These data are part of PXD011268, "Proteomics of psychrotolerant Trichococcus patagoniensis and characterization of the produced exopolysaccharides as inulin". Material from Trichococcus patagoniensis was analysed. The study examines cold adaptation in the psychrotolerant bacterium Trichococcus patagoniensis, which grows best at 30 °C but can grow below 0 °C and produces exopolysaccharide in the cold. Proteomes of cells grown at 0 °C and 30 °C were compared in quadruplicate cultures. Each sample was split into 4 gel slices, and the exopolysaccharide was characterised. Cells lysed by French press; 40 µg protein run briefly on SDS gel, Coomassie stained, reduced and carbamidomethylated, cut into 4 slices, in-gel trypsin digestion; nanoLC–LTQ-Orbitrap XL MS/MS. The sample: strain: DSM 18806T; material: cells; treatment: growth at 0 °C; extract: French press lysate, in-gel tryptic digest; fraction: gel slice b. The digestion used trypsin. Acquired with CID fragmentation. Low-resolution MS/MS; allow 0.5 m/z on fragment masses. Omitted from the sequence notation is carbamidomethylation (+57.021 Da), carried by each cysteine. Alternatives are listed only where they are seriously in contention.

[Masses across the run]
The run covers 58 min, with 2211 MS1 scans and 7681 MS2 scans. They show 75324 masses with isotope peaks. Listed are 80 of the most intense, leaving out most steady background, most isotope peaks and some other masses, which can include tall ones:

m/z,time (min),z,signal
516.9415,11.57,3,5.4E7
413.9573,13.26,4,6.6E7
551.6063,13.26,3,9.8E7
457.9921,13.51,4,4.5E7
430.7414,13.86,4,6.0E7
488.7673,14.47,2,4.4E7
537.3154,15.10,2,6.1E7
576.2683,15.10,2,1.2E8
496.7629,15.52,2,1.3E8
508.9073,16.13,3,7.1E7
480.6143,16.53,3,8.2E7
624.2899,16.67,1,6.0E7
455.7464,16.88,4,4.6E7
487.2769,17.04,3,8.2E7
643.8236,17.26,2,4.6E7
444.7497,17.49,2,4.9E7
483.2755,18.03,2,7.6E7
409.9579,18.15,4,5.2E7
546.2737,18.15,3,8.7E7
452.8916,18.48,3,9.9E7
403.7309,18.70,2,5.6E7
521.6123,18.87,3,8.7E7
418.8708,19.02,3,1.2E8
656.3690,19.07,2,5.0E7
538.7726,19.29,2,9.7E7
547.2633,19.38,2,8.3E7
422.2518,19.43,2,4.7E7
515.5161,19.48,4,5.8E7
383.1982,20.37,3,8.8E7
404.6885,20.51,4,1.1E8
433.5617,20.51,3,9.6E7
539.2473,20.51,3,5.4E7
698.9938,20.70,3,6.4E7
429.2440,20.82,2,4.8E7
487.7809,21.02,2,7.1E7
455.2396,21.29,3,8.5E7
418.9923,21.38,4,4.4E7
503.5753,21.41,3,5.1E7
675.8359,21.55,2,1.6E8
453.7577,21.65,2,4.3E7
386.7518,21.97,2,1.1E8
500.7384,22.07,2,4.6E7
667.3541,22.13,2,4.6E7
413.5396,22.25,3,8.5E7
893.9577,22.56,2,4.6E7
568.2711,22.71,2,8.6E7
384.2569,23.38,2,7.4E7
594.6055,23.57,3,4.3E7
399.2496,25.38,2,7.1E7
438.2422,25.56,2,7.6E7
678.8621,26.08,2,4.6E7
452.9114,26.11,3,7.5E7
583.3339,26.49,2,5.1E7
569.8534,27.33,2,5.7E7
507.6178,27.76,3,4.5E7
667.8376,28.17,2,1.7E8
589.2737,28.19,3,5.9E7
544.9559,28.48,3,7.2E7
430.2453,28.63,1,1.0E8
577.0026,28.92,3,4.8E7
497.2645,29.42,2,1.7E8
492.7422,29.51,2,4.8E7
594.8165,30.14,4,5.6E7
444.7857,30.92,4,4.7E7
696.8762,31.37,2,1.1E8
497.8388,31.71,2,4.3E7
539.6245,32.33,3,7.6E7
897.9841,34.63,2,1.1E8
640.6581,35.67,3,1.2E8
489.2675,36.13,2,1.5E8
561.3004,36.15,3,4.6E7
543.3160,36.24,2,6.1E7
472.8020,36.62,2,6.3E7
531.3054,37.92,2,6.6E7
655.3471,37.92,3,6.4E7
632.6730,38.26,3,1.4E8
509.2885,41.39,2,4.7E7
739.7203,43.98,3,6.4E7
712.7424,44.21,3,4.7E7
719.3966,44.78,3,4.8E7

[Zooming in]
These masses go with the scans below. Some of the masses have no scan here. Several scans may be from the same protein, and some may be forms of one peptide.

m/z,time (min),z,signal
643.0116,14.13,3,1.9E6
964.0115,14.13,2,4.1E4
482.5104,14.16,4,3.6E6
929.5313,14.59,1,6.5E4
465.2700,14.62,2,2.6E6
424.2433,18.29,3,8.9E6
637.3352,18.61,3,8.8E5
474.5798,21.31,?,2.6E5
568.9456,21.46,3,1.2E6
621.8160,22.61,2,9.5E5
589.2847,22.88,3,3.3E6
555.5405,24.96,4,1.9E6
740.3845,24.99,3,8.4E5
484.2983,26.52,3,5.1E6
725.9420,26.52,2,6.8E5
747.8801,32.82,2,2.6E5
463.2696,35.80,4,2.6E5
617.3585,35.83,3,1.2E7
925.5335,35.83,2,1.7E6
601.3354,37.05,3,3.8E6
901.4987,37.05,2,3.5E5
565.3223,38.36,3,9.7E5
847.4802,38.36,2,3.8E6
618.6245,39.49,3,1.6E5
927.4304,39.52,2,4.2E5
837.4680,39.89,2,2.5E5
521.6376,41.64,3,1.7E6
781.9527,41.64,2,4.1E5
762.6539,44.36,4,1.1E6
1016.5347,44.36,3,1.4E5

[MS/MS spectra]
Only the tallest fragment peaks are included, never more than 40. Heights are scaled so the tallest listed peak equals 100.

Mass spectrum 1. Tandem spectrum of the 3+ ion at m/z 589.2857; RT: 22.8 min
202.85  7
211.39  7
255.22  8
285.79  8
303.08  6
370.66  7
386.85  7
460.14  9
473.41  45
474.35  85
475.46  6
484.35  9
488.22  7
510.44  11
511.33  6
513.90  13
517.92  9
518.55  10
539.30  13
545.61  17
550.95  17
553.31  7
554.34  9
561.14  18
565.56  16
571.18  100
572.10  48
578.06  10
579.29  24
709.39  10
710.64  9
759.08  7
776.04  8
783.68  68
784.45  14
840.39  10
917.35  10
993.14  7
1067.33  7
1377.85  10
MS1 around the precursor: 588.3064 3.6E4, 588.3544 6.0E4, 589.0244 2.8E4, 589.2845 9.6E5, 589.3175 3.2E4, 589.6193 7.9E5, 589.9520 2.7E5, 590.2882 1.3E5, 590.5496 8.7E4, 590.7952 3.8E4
Peak annotations: {"y4": 460.14, "y14^3": 474.35, "y15^2": 783.68, "y16^3": 565.56, "b5": 517.92, "b6^2": 303.08, "y6-NH3": 571.18, "b14-H2O^2": 709.39, "y6-NH3 M+1": 572.10}
Top candidate: AQFGNSFHAAM(ox)GAEAIK
Confidence: fairly high, 90%
Alternatives: none close
Source protein: DNA-directed RNA polymerase subunit beta' (rpoC, A0A2T5IJC0)

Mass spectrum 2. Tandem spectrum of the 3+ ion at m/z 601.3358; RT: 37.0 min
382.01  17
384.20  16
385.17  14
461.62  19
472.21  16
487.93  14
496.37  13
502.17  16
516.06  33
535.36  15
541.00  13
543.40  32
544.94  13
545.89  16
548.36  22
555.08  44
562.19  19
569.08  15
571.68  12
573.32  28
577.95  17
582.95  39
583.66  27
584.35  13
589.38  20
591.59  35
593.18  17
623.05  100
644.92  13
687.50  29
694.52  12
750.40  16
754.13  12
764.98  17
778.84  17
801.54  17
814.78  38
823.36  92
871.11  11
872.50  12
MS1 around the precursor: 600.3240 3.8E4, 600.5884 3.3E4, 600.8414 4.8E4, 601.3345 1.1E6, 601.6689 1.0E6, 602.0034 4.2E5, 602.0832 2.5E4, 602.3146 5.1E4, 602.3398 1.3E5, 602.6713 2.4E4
Peak annotations: {"y9^2": 516.06, "y11^2": 623.05, "y12^2": 687.50, "y15^2": 823.36, "b12^2": 591.59, "b16^2": 814.78}
Top candidate: GVANSELTPELAFKLGR
Confidence: fairly high, 90%
Alternatives: none close
Source protein: Phosphoglucosamine mutase (glmM, A0A2T5INY0)

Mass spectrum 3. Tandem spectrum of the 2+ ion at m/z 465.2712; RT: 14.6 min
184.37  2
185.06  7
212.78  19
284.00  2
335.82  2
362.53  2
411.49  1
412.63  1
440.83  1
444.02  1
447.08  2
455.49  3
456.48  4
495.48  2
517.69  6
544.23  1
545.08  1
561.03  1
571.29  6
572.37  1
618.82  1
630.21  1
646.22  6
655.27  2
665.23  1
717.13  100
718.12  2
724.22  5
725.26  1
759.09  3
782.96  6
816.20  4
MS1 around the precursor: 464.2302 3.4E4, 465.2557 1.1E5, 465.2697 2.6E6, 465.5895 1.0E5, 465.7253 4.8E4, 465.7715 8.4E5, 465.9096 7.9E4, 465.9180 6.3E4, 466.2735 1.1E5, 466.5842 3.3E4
Peak annotations: {"y5": 646.22, "y6": 717.13, "y7": 816.20, "b2": 212.78, "a2": 185.06, "y6 M+1": 718.12}
Top candidate: IVAEEIQK
Confidence: high, 99%
Alternatives: none close
Source protein: Arginine--tRNA ligase (argS, A0A2T5IM40)

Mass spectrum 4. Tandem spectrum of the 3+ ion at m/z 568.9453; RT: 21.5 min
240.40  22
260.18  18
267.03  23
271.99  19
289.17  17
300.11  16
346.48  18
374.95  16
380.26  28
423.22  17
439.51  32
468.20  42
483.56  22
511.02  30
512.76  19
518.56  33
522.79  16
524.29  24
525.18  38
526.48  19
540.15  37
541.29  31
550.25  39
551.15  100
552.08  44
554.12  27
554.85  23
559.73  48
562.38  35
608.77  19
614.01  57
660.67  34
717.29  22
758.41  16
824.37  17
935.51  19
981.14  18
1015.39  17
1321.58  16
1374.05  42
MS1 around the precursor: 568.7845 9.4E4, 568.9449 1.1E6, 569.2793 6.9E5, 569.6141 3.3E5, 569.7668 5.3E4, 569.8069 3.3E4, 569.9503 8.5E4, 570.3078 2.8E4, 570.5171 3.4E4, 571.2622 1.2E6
Peak annotations: no assignments
Top candidate: no confident match

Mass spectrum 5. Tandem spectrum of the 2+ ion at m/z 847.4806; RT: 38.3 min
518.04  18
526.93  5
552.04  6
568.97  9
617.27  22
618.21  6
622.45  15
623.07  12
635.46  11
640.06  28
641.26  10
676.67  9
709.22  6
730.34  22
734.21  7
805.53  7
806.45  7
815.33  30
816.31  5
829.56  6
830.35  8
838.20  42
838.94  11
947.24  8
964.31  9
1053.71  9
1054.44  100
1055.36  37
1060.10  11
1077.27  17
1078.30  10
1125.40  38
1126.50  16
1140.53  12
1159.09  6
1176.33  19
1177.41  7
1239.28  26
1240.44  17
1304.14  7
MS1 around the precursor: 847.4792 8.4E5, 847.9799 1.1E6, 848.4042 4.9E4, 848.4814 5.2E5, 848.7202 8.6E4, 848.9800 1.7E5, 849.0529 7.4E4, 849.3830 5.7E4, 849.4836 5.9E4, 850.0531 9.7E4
Peak annotations: {"y4": 518.04, "y5": 617.27, "y6": 730.34, "y9": 1054.44, "y10": 1125.40, "y11": 1239.28, "y12^2": 676.67, "y13^2": 734.21, "b5": 568.97, "b6": 640.06, "b9": 964.31, "b10": 1077.27, "b11": 1176.33, "b5-NH3": 552.04, "b6-NH3": 623.07, "b9-NH3": 947.24, "a7": 709.22, "precursor-H2O^2": 838.20, "y5 M+1": 618.21, "y9 M+1": 1055.36, "b10 M+1": 1078.30, "y10 M+1": 1126.50, "b11 M+1": 1177.41, "y11 M+1": 1240.44}
Top candidate: LLDLNAPNIIVQNEK
Confidence: high, 99%
Alternatives: none close
Source protein: DNA-directed RNA polymerase subunit beta' (rpoC, A0A2T5IJC0)

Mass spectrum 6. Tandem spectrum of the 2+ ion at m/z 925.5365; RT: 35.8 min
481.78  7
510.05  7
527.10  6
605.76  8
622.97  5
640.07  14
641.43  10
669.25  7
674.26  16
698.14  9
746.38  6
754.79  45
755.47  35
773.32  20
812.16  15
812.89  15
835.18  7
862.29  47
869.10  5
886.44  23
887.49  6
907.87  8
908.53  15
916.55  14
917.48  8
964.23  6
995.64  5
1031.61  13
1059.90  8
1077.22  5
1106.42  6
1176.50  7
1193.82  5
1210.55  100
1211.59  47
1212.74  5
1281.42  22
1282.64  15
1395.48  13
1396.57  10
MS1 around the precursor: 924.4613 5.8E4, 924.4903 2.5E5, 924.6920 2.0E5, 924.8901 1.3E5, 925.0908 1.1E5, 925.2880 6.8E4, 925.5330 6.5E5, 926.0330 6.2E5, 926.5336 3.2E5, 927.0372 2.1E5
Compared with scan 5, the neutral mass is about 156.11 Da heavier. Recurring here: that scan's b6, b9 and b11. Shifted by that mass: that scan's y4 to 674.26 (y5 here), y5 to 773.32 (y6 here), y6 to 886.44 (y7 here), y9 to 1210.55 (y10 here), y10 to 1281.42 (y11 here).
Peak annotations: {"y5": 674.26, "y6": 773.32, "y7": 886.44, "y10": 1210.55, "y10^2": 605.76, "y11": 1281.42, "y11^2": 641.43, "y12": 1395.48, "y12^2": 698.14, "y13^2": 754.79, "y14^2": 812.89, "b6": 640.07, "b9": 964.23, "b11": 1176.50, "precursor-H2O^2": 916.55, "y7 M+1": 887.49, "y10 M+1": 1211.59, "y12 M+1": 1396.57}
Top candidate: LLDLNAPNIIVQNEKR
Confidence: high, 99%
Alternatives: none close
Source protein: DNA-directed RNA polymerase subunit beta' (rpoC, A0A2T5IJC0)

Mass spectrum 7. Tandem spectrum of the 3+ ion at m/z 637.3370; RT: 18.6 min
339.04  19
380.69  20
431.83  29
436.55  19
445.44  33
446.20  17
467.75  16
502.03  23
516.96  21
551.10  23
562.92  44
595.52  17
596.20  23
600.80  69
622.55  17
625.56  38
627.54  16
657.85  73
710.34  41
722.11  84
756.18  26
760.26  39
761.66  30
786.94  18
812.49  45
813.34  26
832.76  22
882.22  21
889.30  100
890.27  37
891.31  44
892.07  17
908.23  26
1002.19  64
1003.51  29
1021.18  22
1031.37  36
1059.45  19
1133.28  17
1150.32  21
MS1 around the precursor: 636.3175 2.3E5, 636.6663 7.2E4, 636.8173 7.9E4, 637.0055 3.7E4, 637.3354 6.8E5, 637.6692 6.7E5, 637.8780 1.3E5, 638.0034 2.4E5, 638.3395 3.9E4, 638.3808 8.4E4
Peak annotations: {"y5": 516.96, "y7": 760.26, "y7^2": 380.69, "y8": 889.30, "y8^2": 445.44, "y9": 1002.19, "y11^2": 600.80, "y12^2": 657.85, "y13^2": 722.11, "y15^3": 562.92, "b3": 339.04, "b5": 596.20, "b6": 710.34, "b8": 908.23, "b10": 1150.32, "b13^2": 761.66, "b16^2": 882.22, "y9^2 or b9-H2O^2": 502.03, "y8 M+1": 890.27}
Top candidate: (pyro)-QINEKNPTLEDKEAVAK
Confidence: high, 99%
Alternatives: none close
Source protein: Arginine--tRNA ligase (argS, A0A2T5IM40)

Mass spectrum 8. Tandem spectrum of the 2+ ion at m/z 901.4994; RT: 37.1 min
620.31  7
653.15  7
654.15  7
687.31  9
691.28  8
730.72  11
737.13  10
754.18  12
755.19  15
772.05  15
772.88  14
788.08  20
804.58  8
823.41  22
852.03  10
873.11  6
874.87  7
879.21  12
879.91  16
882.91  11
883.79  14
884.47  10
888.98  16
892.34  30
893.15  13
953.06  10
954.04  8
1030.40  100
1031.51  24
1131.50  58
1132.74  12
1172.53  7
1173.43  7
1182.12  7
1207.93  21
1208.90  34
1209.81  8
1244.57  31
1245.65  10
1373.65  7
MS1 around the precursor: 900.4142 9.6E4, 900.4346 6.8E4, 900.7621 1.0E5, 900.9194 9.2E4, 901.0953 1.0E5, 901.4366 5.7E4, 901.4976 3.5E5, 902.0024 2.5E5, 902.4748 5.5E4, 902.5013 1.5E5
Peak annotations: {"y5": 620.31, "y6": 691.28, "y7": 804.58, "y9": 1030.40, "y10": 1131.50, "y11": 1244.57, "y12": 1373.65, "y12^2": 687.31, "y13^2": 730.72, "y14^2": 788.08, "y15^2": 823.41, "y16^2": 873.11, "b8": 772.05, "b7-H2O": 653.15, "b7-NH3": 654.15, "b8-H2O": 754.18, "b8-NH3": 755.19, "precursor-H2O^2": 892.34, "y9 M+1": 1031.51, "y11 M+1": 1245.65}
Top candidate: GVANSELTPELAFKLGR
Confidence: high, 99%
Alternatives: none close
Source protein: Phosphoglucosamine mutase (glmM, A0A2T5INY0)

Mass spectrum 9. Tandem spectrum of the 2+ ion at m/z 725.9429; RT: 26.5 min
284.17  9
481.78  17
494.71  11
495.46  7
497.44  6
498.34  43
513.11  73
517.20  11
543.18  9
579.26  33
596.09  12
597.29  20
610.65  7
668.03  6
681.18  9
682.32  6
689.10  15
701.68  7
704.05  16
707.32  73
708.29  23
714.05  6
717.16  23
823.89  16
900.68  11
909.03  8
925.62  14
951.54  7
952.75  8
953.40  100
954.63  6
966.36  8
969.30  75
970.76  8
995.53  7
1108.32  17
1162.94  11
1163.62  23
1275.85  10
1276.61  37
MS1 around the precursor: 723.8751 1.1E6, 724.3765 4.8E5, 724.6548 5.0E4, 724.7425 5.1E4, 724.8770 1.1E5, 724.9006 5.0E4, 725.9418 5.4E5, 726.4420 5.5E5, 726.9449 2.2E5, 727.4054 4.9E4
Peak annotations: {"y4": 498.34, "y9": 969.30, "b5": 579.26, "b9": 953.40, "b11": 1163.62, "b12": 1276.61, "y9-H2O": 951.54, "precursor-H2O^2": 717.16}
Top candidate: ILVRPSGTEPLLR
Confidence: fairly high, 90%
Alternatives: none close
Source protein: Phosphoglucosamine mutase (glmM, A0A2T5INY0)

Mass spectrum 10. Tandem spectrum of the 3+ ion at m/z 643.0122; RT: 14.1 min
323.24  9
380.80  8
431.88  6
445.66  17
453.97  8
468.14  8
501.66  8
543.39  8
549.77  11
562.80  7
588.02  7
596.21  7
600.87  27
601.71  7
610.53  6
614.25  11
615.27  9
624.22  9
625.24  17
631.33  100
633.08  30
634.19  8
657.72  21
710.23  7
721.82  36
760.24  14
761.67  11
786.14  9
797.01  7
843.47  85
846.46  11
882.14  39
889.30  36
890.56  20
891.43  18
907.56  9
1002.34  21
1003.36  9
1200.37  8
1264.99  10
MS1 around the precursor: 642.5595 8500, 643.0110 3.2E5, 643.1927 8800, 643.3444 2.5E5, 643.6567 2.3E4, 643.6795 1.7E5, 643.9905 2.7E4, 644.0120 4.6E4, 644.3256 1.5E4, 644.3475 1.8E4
Relative to scan 7, this peptide measures about 17.03 Da heavier. Recurring here: that scan's y7^2, y8, y8^2, y9, y11^2, y12^2, y13^2 and y15^3.
Peak annotations: {"y6^2": 323.24, "y7": 760.24, "y7^2": 380.80, "y8": 889.30, "y8^2": 445.66, "y9": 1002.34, "y9^2": 501.66, "y11": 1200.37, "y11^2": 600.87, "y12^2": 657.72, "y13^2": 721.82, "y14^2": 786.14, "y15^2": 843.47, "y15^3": 562.80, "y10-H2O^2": 543.39, "b4-NH3": 468.14, "b5-NH3": 596.21, "b6-NH3": 710.23, "b14-H2O^2": 797.01, "b15-H2O^2": 846.46, "b16-H2O^2": 882.14, "b11-H2O^2 or b11-NH3^2": 633.08, "b13-H2O^2 or b13-NH3^2": 761.67, "y9 M+1": 1003.36}
Top candidate: QINEKNPTLEDKEAVAK
Confidence: high, 99%
Alternatives: none close
Source protein: Arginine--tRNA ligase (argS, A0A2T5IM40)

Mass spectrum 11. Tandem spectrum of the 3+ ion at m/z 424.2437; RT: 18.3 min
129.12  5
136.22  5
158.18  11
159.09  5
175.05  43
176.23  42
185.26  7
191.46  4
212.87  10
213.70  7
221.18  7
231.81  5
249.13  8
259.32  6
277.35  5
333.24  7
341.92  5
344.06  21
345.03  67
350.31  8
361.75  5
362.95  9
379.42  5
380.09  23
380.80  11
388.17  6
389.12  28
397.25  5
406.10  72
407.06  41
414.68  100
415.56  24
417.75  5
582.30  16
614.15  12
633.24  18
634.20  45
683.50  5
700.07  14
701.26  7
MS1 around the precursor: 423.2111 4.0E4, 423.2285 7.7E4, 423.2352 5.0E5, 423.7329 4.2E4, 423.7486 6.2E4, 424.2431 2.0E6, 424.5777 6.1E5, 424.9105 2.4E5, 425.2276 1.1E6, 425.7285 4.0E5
Peak annotations: no assignments
Top candidate: no confident match

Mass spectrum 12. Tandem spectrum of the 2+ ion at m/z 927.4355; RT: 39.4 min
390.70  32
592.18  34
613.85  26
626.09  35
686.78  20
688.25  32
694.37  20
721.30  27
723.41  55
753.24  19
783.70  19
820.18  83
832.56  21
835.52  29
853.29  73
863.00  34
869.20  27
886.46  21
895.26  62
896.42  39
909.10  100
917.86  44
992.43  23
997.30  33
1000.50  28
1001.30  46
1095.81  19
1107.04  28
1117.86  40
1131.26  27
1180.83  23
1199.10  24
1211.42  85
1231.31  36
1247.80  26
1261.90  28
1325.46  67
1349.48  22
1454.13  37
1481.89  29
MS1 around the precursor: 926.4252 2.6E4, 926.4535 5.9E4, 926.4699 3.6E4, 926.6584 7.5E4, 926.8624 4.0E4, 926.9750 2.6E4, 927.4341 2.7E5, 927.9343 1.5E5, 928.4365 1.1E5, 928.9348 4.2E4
Peak annotations: {"y6": 592.18, "y7": 723.41, "y9": 1001.30, "y11": 1211.42, "y12": 1325.46, "y15^2": 820.18, "b8": 853.29, "b9": 1000.50, "b10": 1131.26, "b12": 1349.48, "b6-NH3": 626.09, "b8-H2O": 835.52}
Top candidate: TLGQENPIFMMSDSGAR
Confidence: high, 99%
Alternatives: none close
Source protein: DNA-directed RNA polymerase subunit beta' (rpoC, A0A2T5IJC0)

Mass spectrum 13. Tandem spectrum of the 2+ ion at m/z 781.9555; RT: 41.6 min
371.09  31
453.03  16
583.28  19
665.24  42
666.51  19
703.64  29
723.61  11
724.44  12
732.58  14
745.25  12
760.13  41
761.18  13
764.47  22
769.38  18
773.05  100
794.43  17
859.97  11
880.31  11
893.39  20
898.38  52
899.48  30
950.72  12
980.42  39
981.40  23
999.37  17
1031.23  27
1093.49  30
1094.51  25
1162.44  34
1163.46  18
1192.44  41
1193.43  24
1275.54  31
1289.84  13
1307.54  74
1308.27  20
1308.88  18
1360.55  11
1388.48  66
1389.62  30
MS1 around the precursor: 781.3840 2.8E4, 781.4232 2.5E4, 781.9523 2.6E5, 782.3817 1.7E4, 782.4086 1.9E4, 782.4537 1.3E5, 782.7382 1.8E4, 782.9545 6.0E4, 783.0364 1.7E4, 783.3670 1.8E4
Peak annotations: {"y5": 665.24, "y6": 794.43, "y7": 893.39, "y8": 980.42, "y9": 1093.49, "y10": 1192.44, "y11": 1307.54, "y12^2": 732.58, "b3": 371.09, "b5": 583.28, "b7": 769.38, "b8": 898.38, "b9": 999.37, "b10": 1162.44, "b11": 1275.54, "b4-NH3": 453.03, "b8-H2O": 880.31, "precursor-H2O^2": 773.05, "b8 M+1": 899.48, "y9 M+1": 1094.51, "b10 M+1": 1163.46, "y10 M+1": 1193.43}
Top candidate: VRDVLSVETYLLR
Confidence: high, 99%
Alternatives: none close
Source protein: DNA-directed RNA polymerase subunit beta' (rpoC, A0A2T5IJC0)

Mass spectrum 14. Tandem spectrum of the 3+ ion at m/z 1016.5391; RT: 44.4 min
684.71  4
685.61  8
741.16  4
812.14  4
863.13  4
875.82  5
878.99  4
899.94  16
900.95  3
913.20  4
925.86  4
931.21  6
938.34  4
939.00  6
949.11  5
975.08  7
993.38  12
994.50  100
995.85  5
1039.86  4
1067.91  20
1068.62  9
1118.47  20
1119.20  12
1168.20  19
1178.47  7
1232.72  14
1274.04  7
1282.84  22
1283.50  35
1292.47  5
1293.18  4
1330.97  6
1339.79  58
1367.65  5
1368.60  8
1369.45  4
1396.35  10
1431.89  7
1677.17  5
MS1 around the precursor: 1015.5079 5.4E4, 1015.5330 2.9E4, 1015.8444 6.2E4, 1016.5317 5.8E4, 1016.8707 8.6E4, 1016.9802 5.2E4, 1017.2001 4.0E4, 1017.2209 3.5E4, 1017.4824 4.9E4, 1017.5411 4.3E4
Peak annotations: {"y16^2": 875.82, "y18^2": 975.08, "y19^2": 1039.86, "y20^2": 1067.91, "y21^2": 1118.47, "y22^2": 1168.20, "y23^2": 1232.72, "y24^2": 1283.50, "y25^2": 1339.79, "y26^2": 1396.35, "y27^2": 1431.89}
Top candidate: GQAIITEVTGEVVSIDESASDRSKEVTVK
Confidence: fairly high, 90%
Alternatives: none close
Source protein: DNA-directed RNA polymerase subunit beta' (rpoC, A0A2T5IJC0)

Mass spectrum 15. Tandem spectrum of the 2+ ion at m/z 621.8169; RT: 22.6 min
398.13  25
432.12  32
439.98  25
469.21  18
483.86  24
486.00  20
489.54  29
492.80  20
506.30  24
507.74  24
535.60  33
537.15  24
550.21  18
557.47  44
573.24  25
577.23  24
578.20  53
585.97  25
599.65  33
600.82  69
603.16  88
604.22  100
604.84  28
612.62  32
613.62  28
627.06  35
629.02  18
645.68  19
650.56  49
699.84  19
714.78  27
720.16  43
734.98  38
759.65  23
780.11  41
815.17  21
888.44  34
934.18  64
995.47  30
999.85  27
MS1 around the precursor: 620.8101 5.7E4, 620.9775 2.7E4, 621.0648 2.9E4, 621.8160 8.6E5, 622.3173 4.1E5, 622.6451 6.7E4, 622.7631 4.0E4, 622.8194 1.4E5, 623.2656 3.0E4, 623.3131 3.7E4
Peak annotations: {"y7": 759.65, "b10": 999.85}
Top candidate: GDPLTEGSIEPK
Confidence: fairly high, 90%
Alternatives: none close
Source protein: DNA-directed RNA polymerase subunit beta' (rpoC, A0A2T5IJC0)

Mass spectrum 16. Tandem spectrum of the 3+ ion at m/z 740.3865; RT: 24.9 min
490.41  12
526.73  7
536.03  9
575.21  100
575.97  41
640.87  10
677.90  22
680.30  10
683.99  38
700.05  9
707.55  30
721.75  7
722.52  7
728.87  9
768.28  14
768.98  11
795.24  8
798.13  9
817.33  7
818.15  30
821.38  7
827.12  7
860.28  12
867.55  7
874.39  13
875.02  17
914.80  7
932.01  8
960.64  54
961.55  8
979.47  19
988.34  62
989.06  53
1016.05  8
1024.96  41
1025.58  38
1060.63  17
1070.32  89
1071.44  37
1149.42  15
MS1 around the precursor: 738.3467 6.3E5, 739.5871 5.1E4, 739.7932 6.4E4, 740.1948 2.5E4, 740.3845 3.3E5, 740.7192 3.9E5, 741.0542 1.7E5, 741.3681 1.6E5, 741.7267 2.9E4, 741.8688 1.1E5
Peak annotations: {"y8": 860.28, "y10": 1070.32, "y10^2": 536.03, "y13^2": 700.05, "y14^2": 768.28, "y15^2": 818.15, "y16^2": 874.39, "y17^2": 932.01, "y18^2": 960.64, "y18^3": 640.87, "y19^2": 1024.96, "y20^2": 1060.63, "y20^3": 707.55, "b8": 821.38, "b11": 1149.42, "b11^2": 575.21, "b13^2": 680.30, "b15^2": 795.24, "b17^2": 867.55, "b19^2": 988.34, "y10-H2O^2": 526.73, "y19-H2O^2": 1016.05, "b14-H2O^2": 721.75, "b18-H2O^2": 914.80, "b19-H2O^2": 979.47, "b7 or y19^3": 683.99, "y10 M+1": 1071.44}
Top candidate: VAEGDIVHRGDPLTEGSIEPK
Confidence: high, 99%
Alternatives: none close
Source protein: DNA-directed RNA polymerase subunit beta' (rpoC, A0A2T5IJC0)

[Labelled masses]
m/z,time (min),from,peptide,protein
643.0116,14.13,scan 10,QINEKNPTLEDKEAVAK,argS
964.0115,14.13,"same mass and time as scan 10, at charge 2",QINEKNPTLEDKEAVAK,argS
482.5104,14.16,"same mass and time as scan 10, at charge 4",QINEKNPTLEDKEAVAK,argS
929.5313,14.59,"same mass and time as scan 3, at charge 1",IVAEEIQK,argS
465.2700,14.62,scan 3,IVAEEIQK,argS
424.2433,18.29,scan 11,unlabelled,-
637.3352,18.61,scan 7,(pyro)-QINEKNPTLEDKEAVAK,argS
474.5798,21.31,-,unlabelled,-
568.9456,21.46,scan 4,unlabelled,-
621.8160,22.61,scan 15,GDPLTEGSIEPK,rpoC
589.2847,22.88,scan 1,AQFGNSFHAAM(ox)GAEAIK,rpoC
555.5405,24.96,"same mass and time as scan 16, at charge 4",VAEGDIVHRGDPLTEGSIEPK,rpoC
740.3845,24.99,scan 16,VAEGDIVHRGDPLTEGSIEPK,rpoC
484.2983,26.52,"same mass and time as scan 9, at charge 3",ILVRPSGTEPLLR,glmM
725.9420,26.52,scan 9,ILVRPSGTEPLLR,glmM
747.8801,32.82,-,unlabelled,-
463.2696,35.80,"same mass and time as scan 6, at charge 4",LLDLNAPNIIVQNEKR,rpoC
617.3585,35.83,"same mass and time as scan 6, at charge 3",LLDLNAPNIIVQNEKR,rpoC
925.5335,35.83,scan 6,LLDLNAPNIIVQNEKR,rpoC
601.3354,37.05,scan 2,GVANSELTPELAFKLGR,glmM
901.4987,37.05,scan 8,GVANSELTPELAFKLGR,glmM
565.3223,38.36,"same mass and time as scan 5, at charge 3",LLDLNAPNIIVQNEK,rpoC
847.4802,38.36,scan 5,LLDLNAPNIIVQNEK,rpoC
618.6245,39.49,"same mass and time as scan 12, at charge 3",TLGQENPIFMMSDSGAR,rpoC
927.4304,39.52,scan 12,TLGQENPIFMMSDSGAR,rpoC
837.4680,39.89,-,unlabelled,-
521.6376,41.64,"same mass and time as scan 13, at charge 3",VRDVLSVETYLLR,rpoC
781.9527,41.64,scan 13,VRDVLSVETYLLR,rpoC
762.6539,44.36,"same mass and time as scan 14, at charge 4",GQAIITEVTGEVVSIDESASDRSKEVTVK,rpoC
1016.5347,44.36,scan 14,GQAIITEVTGEVVSIDESASDRSKEVTVK,rpoC

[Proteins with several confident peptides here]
- Scans 1, 5, 6, 12, 13, 14, 15 and 16: 8 peptides of DNA-directed RNA polymerase subunit beta' (rpoC, A0A2T5IJC0). These scans cover residues 160-176, 271-286, 719-735, 967-995, 1013-1033 and 1038-1050 of its 1214 residues.
- Scans 2, 8 and 9: 2 peptides of Phosphoglucosamine mutase (glmM, A0A2T5INY0). These scans cover residues 12-28 and 410-422 of its 450 residues.
- Scans 3, 7 and 10: 2 peptides of Arginine--tRNA ligase (argS, A0A2T5IM40). These scans cover residues 6-13 and 396-412 of its 565 residues.